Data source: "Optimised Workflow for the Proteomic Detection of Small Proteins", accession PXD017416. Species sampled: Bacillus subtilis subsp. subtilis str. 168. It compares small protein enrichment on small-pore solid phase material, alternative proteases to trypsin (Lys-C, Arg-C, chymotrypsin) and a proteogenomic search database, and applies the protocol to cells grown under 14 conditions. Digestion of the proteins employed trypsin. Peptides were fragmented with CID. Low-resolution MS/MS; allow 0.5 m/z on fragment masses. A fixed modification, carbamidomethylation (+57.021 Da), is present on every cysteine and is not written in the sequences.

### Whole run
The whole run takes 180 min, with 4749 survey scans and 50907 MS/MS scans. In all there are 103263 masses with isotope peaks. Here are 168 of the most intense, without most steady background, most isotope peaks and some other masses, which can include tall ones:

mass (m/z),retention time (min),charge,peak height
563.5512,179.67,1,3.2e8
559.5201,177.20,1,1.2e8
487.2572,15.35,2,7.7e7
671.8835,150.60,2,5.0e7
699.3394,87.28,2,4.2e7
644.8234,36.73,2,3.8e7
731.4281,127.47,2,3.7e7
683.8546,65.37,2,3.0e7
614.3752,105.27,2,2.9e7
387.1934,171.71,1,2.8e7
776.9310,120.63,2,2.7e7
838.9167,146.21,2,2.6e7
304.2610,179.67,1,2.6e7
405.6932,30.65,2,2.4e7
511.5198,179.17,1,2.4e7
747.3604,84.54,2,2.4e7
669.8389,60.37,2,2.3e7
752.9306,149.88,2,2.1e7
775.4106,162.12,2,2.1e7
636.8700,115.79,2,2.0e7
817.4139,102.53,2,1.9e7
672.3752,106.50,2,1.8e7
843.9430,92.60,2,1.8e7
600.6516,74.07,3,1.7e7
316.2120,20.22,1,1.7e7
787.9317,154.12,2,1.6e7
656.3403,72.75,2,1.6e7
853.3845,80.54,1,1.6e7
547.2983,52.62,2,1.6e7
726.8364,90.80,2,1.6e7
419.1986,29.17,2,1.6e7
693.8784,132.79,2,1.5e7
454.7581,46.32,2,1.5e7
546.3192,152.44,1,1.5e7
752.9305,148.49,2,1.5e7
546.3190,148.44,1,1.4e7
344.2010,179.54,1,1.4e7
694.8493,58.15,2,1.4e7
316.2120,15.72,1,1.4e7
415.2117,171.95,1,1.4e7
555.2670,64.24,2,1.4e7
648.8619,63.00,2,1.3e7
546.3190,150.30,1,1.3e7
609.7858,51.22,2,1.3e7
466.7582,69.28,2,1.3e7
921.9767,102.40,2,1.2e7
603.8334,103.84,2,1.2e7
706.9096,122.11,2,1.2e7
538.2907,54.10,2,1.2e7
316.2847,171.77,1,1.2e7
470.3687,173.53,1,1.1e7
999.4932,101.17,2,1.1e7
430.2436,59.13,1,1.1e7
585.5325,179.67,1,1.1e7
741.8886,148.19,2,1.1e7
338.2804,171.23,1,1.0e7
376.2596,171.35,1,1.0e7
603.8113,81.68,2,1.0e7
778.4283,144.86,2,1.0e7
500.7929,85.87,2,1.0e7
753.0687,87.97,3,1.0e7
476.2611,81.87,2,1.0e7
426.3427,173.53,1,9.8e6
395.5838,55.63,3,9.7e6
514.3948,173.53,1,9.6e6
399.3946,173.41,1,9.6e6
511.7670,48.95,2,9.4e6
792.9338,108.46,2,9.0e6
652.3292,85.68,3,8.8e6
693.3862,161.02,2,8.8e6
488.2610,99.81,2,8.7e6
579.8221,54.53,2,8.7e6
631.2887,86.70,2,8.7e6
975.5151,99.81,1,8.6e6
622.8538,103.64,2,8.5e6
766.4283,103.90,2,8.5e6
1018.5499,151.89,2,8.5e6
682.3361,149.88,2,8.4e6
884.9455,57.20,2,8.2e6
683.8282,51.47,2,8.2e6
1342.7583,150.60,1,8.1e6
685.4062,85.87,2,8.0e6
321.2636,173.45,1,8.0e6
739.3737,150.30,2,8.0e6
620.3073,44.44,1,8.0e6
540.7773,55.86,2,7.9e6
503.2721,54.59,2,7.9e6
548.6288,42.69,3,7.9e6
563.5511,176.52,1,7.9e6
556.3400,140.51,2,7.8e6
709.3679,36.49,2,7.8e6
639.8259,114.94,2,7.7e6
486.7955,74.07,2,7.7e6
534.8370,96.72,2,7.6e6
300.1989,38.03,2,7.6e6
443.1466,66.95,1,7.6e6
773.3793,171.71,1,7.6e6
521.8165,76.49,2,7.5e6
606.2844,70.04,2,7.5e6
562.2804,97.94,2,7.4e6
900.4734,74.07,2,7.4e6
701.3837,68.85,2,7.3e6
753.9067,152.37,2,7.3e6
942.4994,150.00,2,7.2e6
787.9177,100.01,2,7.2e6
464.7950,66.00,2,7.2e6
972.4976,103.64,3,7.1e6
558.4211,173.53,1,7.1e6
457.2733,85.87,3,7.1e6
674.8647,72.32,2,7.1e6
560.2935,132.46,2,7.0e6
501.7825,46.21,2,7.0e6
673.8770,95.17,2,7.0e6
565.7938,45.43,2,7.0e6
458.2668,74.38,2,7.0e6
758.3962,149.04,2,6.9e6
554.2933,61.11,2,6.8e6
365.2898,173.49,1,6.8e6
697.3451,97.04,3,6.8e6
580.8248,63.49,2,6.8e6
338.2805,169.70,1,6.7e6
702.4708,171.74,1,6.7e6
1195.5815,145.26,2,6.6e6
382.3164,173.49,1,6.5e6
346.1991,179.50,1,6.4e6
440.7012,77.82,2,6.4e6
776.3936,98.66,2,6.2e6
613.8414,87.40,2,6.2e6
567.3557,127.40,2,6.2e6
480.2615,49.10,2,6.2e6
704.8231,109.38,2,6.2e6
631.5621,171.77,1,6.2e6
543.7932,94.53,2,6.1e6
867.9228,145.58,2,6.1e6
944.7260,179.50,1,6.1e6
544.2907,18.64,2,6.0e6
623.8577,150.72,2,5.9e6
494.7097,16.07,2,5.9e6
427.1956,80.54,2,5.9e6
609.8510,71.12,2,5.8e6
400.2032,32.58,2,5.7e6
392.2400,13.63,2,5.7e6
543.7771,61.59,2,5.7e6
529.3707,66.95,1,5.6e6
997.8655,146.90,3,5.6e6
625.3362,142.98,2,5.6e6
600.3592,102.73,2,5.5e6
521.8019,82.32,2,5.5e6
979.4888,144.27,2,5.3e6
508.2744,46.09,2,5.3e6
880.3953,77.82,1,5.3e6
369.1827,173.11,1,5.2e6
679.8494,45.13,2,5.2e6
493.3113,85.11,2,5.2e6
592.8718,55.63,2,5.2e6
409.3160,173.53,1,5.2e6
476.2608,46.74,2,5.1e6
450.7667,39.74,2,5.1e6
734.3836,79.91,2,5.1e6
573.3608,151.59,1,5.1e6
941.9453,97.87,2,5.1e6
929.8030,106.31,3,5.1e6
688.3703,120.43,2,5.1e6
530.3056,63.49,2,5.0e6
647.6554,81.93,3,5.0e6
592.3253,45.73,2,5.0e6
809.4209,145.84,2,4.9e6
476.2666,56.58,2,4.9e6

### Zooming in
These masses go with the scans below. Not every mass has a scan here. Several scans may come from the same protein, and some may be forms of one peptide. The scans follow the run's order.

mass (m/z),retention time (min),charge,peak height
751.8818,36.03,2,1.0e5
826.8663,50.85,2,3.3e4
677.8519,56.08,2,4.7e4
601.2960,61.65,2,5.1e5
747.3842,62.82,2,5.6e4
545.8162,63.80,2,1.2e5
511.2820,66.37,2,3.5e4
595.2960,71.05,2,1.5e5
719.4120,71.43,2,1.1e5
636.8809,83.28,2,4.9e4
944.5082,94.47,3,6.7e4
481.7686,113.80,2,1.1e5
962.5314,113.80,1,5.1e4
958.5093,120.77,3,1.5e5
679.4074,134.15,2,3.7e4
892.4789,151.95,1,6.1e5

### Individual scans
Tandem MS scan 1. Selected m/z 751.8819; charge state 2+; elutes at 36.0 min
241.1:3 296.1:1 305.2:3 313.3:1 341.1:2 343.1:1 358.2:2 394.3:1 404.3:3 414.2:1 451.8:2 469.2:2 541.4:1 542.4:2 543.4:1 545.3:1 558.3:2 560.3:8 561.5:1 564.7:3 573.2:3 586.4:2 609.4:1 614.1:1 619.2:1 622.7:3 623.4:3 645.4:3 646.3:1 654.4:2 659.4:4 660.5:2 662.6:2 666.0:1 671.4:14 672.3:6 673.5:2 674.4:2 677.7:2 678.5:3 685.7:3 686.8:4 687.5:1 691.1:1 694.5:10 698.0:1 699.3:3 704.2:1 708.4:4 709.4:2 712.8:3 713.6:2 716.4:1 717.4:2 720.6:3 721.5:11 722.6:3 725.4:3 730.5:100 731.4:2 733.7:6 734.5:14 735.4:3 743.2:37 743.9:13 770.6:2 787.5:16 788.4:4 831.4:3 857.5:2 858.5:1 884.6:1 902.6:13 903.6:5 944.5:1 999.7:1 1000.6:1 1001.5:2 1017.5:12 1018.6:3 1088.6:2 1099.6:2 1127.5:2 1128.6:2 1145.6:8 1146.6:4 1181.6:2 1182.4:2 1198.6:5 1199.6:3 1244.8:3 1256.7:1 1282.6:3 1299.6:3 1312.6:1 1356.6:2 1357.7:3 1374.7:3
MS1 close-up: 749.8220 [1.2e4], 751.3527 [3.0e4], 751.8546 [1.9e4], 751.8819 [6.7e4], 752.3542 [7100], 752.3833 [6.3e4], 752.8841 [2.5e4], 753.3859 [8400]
Candidate: (carb)-SQVQDDQVRVTGK 0.85
Source protein: Nucleotide-binding protein BSU11020 (yitK, O06746)
Peak labels: parent-H2O(2+) = 743.2 | y7 = 787.5 | y8 = 902.6 | y9 = 1017.5 | y5 = 560.3 | y10 = 1145.6 | y8+i = 903.6 | b10 = 1198.6 | y10+i = 1146.6 | y7+i = 788.4 | y6 = 659.4 | a5 = 573.2 | y3 = 305.2 | b6-NH3 = 699.3 | b11 = 1299.6 | b2-H2O = 241.1 | b10+i = 1199.6 | y4 = 404.3 | y9+i = 1018.6 | b11-NH3 = 1282.6 | y10-H2O = 1127.5 | b3-NH3 = 341.1 | y6+i = 660.5

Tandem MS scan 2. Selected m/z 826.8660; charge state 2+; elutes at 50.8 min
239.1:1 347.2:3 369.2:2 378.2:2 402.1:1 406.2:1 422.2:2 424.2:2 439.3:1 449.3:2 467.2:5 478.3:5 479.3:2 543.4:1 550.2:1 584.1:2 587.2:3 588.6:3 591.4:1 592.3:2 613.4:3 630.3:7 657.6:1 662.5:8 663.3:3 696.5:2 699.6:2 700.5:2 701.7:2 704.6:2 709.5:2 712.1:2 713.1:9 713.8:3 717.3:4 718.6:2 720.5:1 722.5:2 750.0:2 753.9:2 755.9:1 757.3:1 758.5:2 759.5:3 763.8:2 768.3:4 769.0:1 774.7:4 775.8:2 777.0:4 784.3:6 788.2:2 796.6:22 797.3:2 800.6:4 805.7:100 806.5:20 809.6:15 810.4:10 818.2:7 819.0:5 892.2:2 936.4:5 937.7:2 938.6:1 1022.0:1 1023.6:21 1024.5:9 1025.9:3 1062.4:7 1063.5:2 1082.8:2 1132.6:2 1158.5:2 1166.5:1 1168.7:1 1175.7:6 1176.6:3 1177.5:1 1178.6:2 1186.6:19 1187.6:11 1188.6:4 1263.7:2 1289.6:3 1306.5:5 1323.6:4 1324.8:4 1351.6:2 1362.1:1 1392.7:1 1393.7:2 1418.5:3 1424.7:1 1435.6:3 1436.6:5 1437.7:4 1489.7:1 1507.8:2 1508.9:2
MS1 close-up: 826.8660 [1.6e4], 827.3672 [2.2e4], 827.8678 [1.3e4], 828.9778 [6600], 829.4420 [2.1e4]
Candidate: (carb)-GQTHYSSEEIMEAK 0.85
Source protein: Glutamate 5-kinase 1 (proB, P39820)
Peak labels: y9 = 1023.6 | y10 = 1186.6 | y10+i = 1187.6 | y9+i = 1024.5 | y12(2+) = 713.1 | b5 = 630.3 | b9 = 1062.4 | y4 = 478.3 | b4 = 467.2 | y8 = 936.4 | b11 = 1306.5 | y11+i = 1324.8 | b6 = 717.3 | y11 = 1323.6 | y13(2+) = 777.0 | b12 = 1435.6 | b12-NH3 = 1418.5 | y3 = 347.2 | b11-NH3 = 1289.6 | b5-NH3 = 613.4 | b4-H2O = 449.3 | b10-NH3 = 1158.5 | b9+i = 1063.5 | y4+i = 479.3

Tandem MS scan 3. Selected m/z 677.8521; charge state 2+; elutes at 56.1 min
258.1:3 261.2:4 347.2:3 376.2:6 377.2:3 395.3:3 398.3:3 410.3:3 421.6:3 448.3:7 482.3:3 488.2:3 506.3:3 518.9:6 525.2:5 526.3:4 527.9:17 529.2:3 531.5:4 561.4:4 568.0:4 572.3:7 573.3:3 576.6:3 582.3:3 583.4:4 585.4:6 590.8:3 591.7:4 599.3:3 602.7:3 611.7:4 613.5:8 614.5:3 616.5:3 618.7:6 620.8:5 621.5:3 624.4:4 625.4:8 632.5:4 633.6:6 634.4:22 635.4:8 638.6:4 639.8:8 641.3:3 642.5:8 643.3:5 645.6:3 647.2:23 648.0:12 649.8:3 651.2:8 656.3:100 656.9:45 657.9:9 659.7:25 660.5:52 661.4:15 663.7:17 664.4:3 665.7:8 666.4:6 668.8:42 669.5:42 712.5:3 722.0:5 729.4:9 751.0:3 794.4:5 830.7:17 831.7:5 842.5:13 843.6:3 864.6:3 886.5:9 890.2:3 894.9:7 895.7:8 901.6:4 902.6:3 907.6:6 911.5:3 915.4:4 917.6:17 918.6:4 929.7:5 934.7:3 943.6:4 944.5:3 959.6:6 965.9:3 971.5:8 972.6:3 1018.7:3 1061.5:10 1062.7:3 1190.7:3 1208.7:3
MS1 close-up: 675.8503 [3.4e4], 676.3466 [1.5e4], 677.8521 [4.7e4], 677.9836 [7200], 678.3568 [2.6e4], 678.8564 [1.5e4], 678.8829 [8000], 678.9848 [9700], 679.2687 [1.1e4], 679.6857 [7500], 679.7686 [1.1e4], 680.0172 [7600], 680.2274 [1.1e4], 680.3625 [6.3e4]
Candidate: (carb)-AADHSGVILTAEK 0.85
Source protein: Intracellular exo-alpha-L-arabinofuranosidase 2 (abf2, P94552)
Peak labels: parent-H2O(2+) = 668.8 | y8 = 830.7 | y9 = 917.6 | y10(2+) = 527.9 | b11-H2O = 1061.5 | y4 = 448.3 | b9 = 907.6 | b8 = 794.4 | b5 = 525.2 | y8+i = 831.7 | y5 = 561.4 | y9+i = 918.6 | y3 = 347.2 | b6 = 582.3 | y2-H2O = 258.1 | b11-H2O+i = 1062.7

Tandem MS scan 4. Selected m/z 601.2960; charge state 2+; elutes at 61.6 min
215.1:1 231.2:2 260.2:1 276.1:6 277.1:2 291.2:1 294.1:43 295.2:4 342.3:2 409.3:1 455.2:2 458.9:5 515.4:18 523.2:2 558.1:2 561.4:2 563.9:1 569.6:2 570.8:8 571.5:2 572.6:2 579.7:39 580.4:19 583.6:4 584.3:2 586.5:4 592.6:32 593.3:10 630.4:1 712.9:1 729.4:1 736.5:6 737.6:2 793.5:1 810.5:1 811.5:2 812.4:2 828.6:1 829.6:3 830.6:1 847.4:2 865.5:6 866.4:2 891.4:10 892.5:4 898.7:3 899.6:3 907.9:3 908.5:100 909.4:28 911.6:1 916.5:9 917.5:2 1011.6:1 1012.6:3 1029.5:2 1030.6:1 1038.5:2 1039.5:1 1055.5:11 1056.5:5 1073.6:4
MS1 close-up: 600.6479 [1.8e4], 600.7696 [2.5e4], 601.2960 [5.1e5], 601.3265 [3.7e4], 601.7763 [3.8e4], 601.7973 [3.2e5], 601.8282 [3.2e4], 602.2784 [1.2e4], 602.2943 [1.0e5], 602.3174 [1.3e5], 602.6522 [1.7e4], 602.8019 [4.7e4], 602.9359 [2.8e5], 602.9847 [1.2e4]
Candidate: (carb)-EISTRYDFK 0.90
Source protein: Nucleotide-binding protein BSU11020 (yitK, O06746)
Peak labels: b7 = 908.5 | y2 = 294.1 | parent-H2O(2+) = 592.6 | b7+i = 909.4 | y8(2+) = 515.4 | b8 = 1055.5 | b7-NH3 = 891.4 | y7 = 916.5 | y2-H2O = 276.1 | y7(2+) = 458.9 | b8+i = 1056.5 | b7-NH3+i = 892.5 | y7-NH3 = 899.6 | y6 = 829.6 | y8-NH3 = 1012.6 | y7+i = 917.5 | y8 = 1029.5 | y6-NH3 = 812.4 | y6-H2O = 811.5 | y8+i = 1030.6 | y6+i = 830.6

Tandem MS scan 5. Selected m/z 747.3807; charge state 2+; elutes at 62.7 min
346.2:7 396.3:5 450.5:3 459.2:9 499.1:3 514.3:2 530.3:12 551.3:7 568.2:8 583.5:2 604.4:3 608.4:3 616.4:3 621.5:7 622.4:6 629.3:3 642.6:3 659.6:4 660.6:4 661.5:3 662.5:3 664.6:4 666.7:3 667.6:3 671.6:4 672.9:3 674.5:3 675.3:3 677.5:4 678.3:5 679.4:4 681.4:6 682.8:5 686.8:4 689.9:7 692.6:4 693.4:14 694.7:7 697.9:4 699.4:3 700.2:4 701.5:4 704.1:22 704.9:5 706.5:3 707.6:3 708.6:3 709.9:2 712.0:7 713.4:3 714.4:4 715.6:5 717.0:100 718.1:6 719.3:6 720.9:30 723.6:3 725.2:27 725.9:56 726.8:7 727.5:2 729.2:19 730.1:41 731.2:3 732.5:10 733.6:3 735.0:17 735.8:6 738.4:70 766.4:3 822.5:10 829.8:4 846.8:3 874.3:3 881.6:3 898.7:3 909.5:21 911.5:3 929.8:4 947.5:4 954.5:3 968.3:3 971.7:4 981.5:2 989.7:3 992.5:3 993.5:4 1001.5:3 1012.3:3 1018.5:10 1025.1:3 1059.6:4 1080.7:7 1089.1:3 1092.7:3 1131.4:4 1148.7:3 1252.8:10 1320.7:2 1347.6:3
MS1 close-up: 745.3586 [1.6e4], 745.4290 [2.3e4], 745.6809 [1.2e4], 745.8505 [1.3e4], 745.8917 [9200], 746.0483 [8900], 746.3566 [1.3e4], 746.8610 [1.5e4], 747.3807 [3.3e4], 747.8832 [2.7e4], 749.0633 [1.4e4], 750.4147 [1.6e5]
Candidate: QLGDK(carb)SEYALQAK 0.80; else (carb)-QLGDKSEYALQAK 0.10
Localization is not certain.
Source protein: Bifunctional protein GlmU (glmU, A0A6M4JBW5)
Peak labels for the first candidate: parent-H2O(2+) = 738.4 | y8 = 909.5 | y6 = 693.4 | y5 = 530.3 | b9-NH3 = 1018.5 | y11 = 1252.8 | y7 = 822.5 | y4 = 459.2 | b5-NH3 = 568.2 | y3 = 346.2 | b8-NH3 = 947.5 | b10 = 1148.7

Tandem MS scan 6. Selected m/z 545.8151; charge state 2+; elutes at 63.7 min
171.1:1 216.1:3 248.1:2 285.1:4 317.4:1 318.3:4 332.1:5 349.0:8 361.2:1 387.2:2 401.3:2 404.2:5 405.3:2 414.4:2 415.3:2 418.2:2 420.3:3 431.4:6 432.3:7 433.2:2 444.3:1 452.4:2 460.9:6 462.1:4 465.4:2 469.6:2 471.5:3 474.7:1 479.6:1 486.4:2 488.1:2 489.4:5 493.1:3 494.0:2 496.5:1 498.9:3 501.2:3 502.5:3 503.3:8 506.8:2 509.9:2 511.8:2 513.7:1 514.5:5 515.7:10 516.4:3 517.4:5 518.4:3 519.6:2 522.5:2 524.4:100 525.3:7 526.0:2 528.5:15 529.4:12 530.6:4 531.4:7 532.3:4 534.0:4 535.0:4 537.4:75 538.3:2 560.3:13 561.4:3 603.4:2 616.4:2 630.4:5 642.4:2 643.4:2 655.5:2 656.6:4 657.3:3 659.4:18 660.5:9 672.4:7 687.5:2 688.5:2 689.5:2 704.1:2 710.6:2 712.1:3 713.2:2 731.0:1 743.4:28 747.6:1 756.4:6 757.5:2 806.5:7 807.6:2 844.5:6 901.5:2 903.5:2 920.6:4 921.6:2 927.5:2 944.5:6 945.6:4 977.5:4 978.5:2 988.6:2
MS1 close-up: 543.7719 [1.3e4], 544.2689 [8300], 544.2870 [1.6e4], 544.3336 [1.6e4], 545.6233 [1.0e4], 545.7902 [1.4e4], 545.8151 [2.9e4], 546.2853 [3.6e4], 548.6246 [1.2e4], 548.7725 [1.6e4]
Candidate: IGNFVEIK(carb)K 0.90
Source protein: Bifunctional protein GlmU (glmU, A0A6M4JBW5)
Peak labels: y5 = 659.4 | y4 = 560.3 | b5 = 531.4 | y6 = 806.5 | b4 = 432.3 | b8 = 944.5 | y3 = 431.4 | b7-NH3 = 756.4 | y8 = 977.5 | b3 = 285.1 | y2 = 318.3 | b8+i = 945.6 | y7 = 920.6 | y4+i = 561.4 | y6+i = 807.6 | y7-NH3 = 903.5 | b7-NH3+i = 757.5 | y8+i = 978.5 | y7+i = 921.6 | b4+i = 433.2

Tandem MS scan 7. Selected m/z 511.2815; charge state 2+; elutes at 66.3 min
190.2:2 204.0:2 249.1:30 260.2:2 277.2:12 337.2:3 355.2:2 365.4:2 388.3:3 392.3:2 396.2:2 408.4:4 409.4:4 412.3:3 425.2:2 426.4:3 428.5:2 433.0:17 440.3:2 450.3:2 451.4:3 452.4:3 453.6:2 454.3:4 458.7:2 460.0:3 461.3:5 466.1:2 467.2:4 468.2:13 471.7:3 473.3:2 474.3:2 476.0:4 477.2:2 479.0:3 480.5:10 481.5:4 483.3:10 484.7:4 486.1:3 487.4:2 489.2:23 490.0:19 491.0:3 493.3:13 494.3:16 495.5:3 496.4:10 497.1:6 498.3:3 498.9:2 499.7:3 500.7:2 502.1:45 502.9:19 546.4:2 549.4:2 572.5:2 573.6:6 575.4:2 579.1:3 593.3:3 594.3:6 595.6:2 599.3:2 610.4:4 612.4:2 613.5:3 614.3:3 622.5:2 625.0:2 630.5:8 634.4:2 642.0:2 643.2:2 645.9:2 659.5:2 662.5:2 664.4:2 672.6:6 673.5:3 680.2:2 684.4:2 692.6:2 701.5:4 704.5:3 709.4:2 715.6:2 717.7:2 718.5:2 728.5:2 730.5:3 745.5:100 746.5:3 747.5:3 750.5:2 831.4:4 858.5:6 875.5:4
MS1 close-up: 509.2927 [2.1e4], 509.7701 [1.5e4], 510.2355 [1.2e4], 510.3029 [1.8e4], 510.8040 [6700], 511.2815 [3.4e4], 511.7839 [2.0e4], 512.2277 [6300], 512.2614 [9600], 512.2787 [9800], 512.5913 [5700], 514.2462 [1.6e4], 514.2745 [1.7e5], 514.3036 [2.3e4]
Candidate: YIDELIQK 0.98
Source protein: Intracellular exo-alpha-L-arabinofuranosidase 2 (abf2, P94552)
Peak labels: y6 = 745.5 | parent-H2O(2+) = 502.1 | a2 = 249.1 | a4 = 493.3 | b2 = 277.2 | y5 = 630.5 | b7 = 875.5 | y6+i = 746.5 | y3 = 388.3 | b3 = 392.3 | b5 = 634.4 | y6-NH3 = 728.5

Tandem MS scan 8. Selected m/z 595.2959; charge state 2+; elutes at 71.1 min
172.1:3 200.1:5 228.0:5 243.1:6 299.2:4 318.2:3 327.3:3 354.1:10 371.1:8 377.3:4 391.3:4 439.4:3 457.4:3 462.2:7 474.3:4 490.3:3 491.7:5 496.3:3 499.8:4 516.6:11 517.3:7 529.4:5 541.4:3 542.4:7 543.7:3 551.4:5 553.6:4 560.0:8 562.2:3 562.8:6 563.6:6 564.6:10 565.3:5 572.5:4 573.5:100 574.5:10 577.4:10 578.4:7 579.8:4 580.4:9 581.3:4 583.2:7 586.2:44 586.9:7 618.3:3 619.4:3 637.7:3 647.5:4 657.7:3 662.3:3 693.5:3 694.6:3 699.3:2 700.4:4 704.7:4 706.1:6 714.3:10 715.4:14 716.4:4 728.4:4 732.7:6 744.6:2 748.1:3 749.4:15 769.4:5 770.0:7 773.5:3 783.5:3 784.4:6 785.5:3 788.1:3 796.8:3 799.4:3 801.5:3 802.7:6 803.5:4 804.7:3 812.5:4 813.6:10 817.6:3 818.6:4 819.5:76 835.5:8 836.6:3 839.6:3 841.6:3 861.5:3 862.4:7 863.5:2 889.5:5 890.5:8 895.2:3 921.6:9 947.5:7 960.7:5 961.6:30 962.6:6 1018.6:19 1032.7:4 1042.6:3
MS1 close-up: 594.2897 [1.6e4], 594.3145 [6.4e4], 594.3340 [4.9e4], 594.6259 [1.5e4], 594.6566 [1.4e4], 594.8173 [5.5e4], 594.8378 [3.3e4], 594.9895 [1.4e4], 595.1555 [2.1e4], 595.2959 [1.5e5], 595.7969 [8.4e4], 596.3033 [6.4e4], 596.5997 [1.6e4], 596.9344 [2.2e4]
Candidate: (carb)-QAQPFLADEK 0.85
Source protein: Bifunctional protein GlmU (glmU, A0A6M4JBW5)
Peak labels: y7 = 819.5 | parent-H2O(2+) = 586.2 | y9 = 1018.6 | b3-NH3 = 354.1 | y8 = 947.5 | y4 = 462.2 | b2 = 243.1 | y3 = 391.3 | b6 = 728.4 | b1 = 172.1 | b7 = 799.4

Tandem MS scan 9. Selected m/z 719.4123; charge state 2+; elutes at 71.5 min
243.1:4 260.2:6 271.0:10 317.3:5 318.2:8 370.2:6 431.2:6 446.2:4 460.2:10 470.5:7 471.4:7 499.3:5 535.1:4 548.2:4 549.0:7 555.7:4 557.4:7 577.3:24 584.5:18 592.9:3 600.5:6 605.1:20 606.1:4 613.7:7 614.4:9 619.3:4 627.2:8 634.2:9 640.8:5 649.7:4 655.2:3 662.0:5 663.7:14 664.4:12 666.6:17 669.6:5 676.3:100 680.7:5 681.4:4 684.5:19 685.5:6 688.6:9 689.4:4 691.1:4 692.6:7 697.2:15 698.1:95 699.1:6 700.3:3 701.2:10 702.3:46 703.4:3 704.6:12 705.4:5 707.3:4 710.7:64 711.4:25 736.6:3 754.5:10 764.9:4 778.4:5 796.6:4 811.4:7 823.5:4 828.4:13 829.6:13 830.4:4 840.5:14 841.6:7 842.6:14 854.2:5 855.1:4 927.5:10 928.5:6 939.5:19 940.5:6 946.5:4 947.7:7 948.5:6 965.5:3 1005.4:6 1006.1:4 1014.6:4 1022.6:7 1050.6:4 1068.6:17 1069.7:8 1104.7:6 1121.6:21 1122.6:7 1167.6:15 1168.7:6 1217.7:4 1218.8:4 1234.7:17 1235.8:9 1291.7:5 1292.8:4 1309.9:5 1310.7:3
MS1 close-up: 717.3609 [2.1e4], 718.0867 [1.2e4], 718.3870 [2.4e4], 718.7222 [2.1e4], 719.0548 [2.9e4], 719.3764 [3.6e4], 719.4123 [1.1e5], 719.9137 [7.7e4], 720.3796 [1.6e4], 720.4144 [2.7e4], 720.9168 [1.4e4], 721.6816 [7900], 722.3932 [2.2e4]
Candidate: (carb)-GAVVEVRGPGGVIGK 0.70
Source protein: Glutamate 5-kinase 1 (proB, P39820), if the peptide is right
Peak labels: parent-H2O(2+) = 710.7 | parent-NH3(2+) = 711.4 | b12 = 1121.6 | y8 = 684.5 | y10 = 939.5 | y12(2+) = 584.5 | b13 = 1234.7 | y11 = 1068.6 | y12 = 1167.6 | y9 = 840.5 | b3 = 271.0 | b7 = 754.5 | y13(2+) = 634.2 | b13+i = 1235.8 | y11+i = 1069.7 | b12+i = 1122.6 | b8 = 811.4 | b11 = 1022.6 | y9+i = 841.6 | y8+i = 685.5 | b4 = 370.2 | y10+i = 940.5 | y12+i = 1168.7 | b5 = 499.3 | y3 = 317.3 | b14 = 1291.7 | b13-NH3 = 1217.7 | a3 = 243.1 | y9-NH3 = 823.5 | y11-H2O = 1050.6 | b13-NH3+i = 1218.8 | b14+i = 1292.8 | b10 = 965.5

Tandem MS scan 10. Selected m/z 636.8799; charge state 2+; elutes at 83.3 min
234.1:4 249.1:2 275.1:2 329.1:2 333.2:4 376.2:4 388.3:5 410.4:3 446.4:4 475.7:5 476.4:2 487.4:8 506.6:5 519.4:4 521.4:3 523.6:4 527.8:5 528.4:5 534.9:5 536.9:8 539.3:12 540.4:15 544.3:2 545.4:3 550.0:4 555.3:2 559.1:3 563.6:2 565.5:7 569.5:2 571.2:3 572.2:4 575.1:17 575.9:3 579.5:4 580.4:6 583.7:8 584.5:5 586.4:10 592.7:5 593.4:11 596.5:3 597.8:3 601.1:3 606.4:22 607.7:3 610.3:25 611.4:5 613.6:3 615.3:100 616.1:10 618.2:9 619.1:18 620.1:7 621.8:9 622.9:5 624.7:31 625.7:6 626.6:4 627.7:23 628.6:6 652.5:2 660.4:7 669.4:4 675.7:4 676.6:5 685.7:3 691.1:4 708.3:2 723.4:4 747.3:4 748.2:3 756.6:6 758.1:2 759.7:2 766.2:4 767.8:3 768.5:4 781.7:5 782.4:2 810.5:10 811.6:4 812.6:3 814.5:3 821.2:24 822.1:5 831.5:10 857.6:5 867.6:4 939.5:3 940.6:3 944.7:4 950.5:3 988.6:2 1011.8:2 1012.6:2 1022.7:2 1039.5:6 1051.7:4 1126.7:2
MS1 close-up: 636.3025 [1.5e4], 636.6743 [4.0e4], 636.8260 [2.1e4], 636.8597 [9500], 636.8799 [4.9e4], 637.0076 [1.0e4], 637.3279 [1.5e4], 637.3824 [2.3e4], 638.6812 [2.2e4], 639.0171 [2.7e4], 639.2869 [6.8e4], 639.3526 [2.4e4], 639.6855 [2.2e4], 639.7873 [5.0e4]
Candidate: LSQLK(carb)DVLVSK 0.40
Source protein: Nucleotide-binding protein BSU11020 (yitK, O06746), if the peptide is right
Peak labels: parent-H2O(2+) = 627.7 | y7 = 831.5 | b7-NH3 = 810.5 | y6 = 660.4 | b9 = 1039.5 | y4 = 446.4 | y3 = 333.2 | y2 = 234.1 | b7-NH3+i = 811.6 | y5 = 545.4 | b3 = 329.1 | b10 = 1126.7

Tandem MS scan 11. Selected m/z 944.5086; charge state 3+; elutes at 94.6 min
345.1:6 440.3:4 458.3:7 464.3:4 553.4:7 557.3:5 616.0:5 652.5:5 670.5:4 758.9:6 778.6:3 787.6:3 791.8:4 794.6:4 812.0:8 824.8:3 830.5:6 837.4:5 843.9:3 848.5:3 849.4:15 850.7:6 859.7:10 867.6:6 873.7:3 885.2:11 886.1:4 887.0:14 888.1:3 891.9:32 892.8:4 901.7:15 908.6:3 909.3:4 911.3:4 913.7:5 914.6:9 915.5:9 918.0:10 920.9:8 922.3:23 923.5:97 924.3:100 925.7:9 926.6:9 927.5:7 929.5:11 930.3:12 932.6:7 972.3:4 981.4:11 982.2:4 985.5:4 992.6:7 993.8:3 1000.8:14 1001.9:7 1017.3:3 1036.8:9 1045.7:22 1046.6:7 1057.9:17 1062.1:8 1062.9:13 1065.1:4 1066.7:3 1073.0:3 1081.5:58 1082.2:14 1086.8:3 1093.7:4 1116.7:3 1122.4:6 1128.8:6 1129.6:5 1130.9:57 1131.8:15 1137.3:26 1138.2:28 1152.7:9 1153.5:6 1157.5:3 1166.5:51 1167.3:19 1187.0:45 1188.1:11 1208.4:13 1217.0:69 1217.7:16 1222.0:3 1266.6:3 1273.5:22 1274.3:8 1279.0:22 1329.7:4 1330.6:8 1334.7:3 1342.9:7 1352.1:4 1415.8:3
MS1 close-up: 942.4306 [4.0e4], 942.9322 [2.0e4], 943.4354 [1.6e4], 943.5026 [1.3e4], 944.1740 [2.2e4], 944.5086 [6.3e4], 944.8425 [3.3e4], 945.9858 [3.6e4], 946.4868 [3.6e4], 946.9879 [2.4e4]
Candidate: ATILTAVAEDPTGYGRIIRSENGAVQK picked at isotope +1 0.95
Source protein: Bifunctional protein GlmU (glmU, A0A6M4JBW5)
Peak labels: y17(2+) = 923.5 | y23(2+) = 1217.0 | y20(2+) = 1081.5 | y21(2+) = 1130.9 | y22(2+) = 1166.5 | b18(2+) = 922.3 | y24(2+) = 1273.5 | b25(2+) = 1279.0 | y19(2+) = 1045.7 | y24(3+) = 849.4 | y25(3+) = 887.0 | y18(2+) = 981.4 | y17-H2O(2+) or y26-H2O(3+) = 914.6 | b26(2+) = 1342.9 | b6-H2O = 553.4 | y25(2+) = 1329.7 | b10 = 985.5 | b7 = 670.5

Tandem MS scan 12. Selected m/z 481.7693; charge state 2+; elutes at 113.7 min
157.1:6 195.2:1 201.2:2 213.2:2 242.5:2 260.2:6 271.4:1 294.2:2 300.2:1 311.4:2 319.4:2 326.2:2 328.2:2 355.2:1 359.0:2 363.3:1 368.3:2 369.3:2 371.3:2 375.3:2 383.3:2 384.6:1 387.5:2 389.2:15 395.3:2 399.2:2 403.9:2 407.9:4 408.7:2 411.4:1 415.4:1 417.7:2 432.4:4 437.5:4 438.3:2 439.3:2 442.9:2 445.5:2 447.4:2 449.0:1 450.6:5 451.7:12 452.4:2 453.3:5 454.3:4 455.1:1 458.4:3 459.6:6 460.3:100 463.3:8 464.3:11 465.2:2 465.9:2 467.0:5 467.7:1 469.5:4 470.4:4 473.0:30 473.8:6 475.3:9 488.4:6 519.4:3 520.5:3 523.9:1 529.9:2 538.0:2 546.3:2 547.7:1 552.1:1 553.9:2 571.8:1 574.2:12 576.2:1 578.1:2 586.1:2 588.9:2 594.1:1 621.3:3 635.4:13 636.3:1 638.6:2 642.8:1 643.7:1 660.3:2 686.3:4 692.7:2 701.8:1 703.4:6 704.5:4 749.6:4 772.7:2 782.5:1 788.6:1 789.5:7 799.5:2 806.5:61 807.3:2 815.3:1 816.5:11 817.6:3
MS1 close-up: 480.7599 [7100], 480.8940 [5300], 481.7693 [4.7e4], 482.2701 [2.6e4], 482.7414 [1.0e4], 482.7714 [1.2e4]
Candidate: (carb)-IGNFVEIK 0.90
Source protein: Bifunctional protein GlmU (glmU, A0A6M4JBW5)
Peak labels: y7 = 806.5 | parent-H2O(2+) = 473.0 | y3 = 389.2 | y5 = 635.4 | b5 = 574.2 | b7 = 816.5 | b4 = 475.3 | y7-NH3 = 789.5 | y2 = 260.2 | b1 = 157.1 | y4 = 488.4 | b6 = 703.4 | b6-NH3 = 686.3 | y4-H2O = 470.4 | y6 = 749.6 | b4-NH3 = 458.4 | b7+i = 817.6 | b3 = 328.2 | y3-H2O = 371.3 | y7+i = 807.3 | y5+i = 636.3

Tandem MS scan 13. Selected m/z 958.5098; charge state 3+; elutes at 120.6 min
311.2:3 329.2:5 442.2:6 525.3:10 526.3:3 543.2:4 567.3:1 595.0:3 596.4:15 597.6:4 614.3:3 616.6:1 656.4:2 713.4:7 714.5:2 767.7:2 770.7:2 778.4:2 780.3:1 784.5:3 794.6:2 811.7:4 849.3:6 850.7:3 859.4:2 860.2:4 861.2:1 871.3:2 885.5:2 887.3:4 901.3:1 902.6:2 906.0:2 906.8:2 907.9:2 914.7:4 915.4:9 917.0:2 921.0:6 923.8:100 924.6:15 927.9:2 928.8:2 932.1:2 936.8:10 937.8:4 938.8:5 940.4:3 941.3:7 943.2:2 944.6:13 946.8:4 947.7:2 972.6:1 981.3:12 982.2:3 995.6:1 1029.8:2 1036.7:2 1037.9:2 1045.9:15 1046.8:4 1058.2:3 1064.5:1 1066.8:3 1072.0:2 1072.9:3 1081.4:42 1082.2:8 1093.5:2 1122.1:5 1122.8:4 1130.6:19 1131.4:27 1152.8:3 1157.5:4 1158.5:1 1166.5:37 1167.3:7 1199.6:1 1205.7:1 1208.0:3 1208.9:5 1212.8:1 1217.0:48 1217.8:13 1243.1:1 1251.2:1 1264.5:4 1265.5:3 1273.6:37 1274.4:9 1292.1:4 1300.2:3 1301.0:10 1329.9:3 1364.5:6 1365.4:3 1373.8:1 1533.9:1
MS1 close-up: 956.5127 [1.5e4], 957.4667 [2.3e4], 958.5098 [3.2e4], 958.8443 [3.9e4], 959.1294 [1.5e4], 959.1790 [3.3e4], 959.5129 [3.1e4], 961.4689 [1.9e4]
Candidate: (carb)-ATILTAVAEDPTGYGRIIRSENGAVQK 0.85
Source protein: Bifunctional protein GlmU (glmU, A0A6M4JBW5)
Peak labels: y17(2+) = 923.8 | y23(2+) = 1217.0 | y20(2+) = 1081.4 | y24(2+) = 1273.6 | y22(2+) = 1166.5 | y21(2+) = 1130.6 | y19(2+) = 1045.9 | b6-H2O = 596.4 | y18(2+) = 981.3 | b5-H2O or y14-H2O(3+) = 525.3 | b7 = 713.4 | b4 = 442.2 | b3 = 329.2 | b6-H2O+i = 597.6 | b5 = 543.2 | b3-H2O = 311.2 | b8 = 784.5 | b25(2+) = 1300.2 | y25(2+) = 1329.9 | b6 = 614.3 | b7+i = 714.5

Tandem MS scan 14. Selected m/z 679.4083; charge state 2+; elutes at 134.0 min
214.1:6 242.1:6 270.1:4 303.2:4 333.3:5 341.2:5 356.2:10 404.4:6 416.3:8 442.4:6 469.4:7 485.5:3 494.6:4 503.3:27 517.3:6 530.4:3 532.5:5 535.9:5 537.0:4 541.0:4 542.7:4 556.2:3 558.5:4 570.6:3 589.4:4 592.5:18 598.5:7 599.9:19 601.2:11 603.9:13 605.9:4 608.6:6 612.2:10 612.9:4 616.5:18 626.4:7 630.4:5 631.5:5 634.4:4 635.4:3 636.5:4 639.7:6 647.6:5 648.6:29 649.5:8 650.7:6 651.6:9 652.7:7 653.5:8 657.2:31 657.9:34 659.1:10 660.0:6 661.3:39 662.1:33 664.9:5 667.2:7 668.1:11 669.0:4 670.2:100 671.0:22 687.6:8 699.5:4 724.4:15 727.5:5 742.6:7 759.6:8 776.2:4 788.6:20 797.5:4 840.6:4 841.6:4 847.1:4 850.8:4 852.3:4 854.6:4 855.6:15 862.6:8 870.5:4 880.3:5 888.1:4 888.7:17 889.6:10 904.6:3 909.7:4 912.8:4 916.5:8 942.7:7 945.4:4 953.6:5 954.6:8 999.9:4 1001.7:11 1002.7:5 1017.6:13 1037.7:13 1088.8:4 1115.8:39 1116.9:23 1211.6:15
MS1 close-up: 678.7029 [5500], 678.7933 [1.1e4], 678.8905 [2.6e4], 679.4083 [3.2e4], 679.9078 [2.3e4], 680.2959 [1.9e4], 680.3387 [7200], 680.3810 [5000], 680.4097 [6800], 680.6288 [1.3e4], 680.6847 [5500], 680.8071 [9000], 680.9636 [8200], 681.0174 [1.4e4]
Candidate: (carb)-LLATQTALSLGVK 0.90
Source protein: Glutamate 5-kinase 1 (proB, P39820)
Peak labels: parent-H2O(2+) = 670.2 | y5 = 503.3 | y8 = 788.6 | y6 = 616.5 | y12-H2O(2+) = 592.5 | b12 = 1211.6 | b7-H2O = 724.4 | b8 = 855.6 | y10 = 1017.6 | b10-H2O = 1037.7 | b6-H2O = 653.5 | y7 = 687.6 | y4 = 416.3 | y9 = 916.5 | b7 = 742.6 | b9 = 942.7 | b4 = 442.4 | a2 = 242.1 | b3 = 341.2 | b2 = 270.1 | y11 = 1088.8 | y3 = 303.2

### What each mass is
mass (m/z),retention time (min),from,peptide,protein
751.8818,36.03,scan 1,(carb)-SQVQDDQVRVTGK,yitK
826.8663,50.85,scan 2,(carb)-GQTHYSSEEIMEAK,proB
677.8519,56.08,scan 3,(carb)-AADHSGVILTAEK,abf2
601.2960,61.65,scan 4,(carb)-EISTRYDFK,yitK
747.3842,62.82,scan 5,QLGDK(carb)SEYALQAK (site uncertain),glmU
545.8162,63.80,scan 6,IGNFVEIK(carb)K,glmU
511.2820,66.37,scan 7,YIDELIQK,abf2
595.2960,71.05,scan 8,(carb)-QAQPFLADEK,glmU
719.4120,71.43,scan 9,(carb)-GAVVEVRGPGGVIGK (uncertain),"proB, if the peptide is right"
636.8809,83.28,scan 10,LSQLK(carb)DVLVSK (only a guess),"yitK, if the peptide is right"
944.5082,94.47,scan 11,ATILTAVAEDPTGYGRIIRSENGAVQK picked at isotope +1,glmU
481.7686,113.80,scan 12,(carb)-IGNFVEIK,glmU
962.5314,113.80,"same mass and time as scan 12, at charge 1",(carb)-IGNFVEIK,glmU
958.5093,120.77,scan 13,(carb)-ATILTAVAEDPTGYGRIIRSENGAVQK,glmU
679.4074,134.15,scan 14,(carb)-LLATQTALSLGVK,proB
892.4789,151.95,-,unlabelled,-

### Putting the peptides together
- Scans 1 and 4: 2 peptides of Nucleotide-binding protein BSU11020 (yitK, O06746). These scans cover residues 28-36 and 124-136 of its 163 residues. Scan 10 may belong here too.
- Scans 2 and 14: 2 peptides of Glutamate 5-kinase 1 (proB, P39820). These scans cover residues 217-229 and 326-339 of its 365 residues. Scan 9 may belong here too.
- Scans 3 and 7: 2 peptides of Intracellular exo-alpha-L-arabinofuranosidase 2 (abf2, P94552). These scans cover residues 268-275 and 437-449 of its 495 residues.
- Scans 5, 6, 8, 11, 12 and 13: 5 peptides of Bifunctional protein GlmU (glmU, A0A6M4JBW5). These scans cover residues 63-75, 85-94, 126-152 and 344-352 of its 456 residues.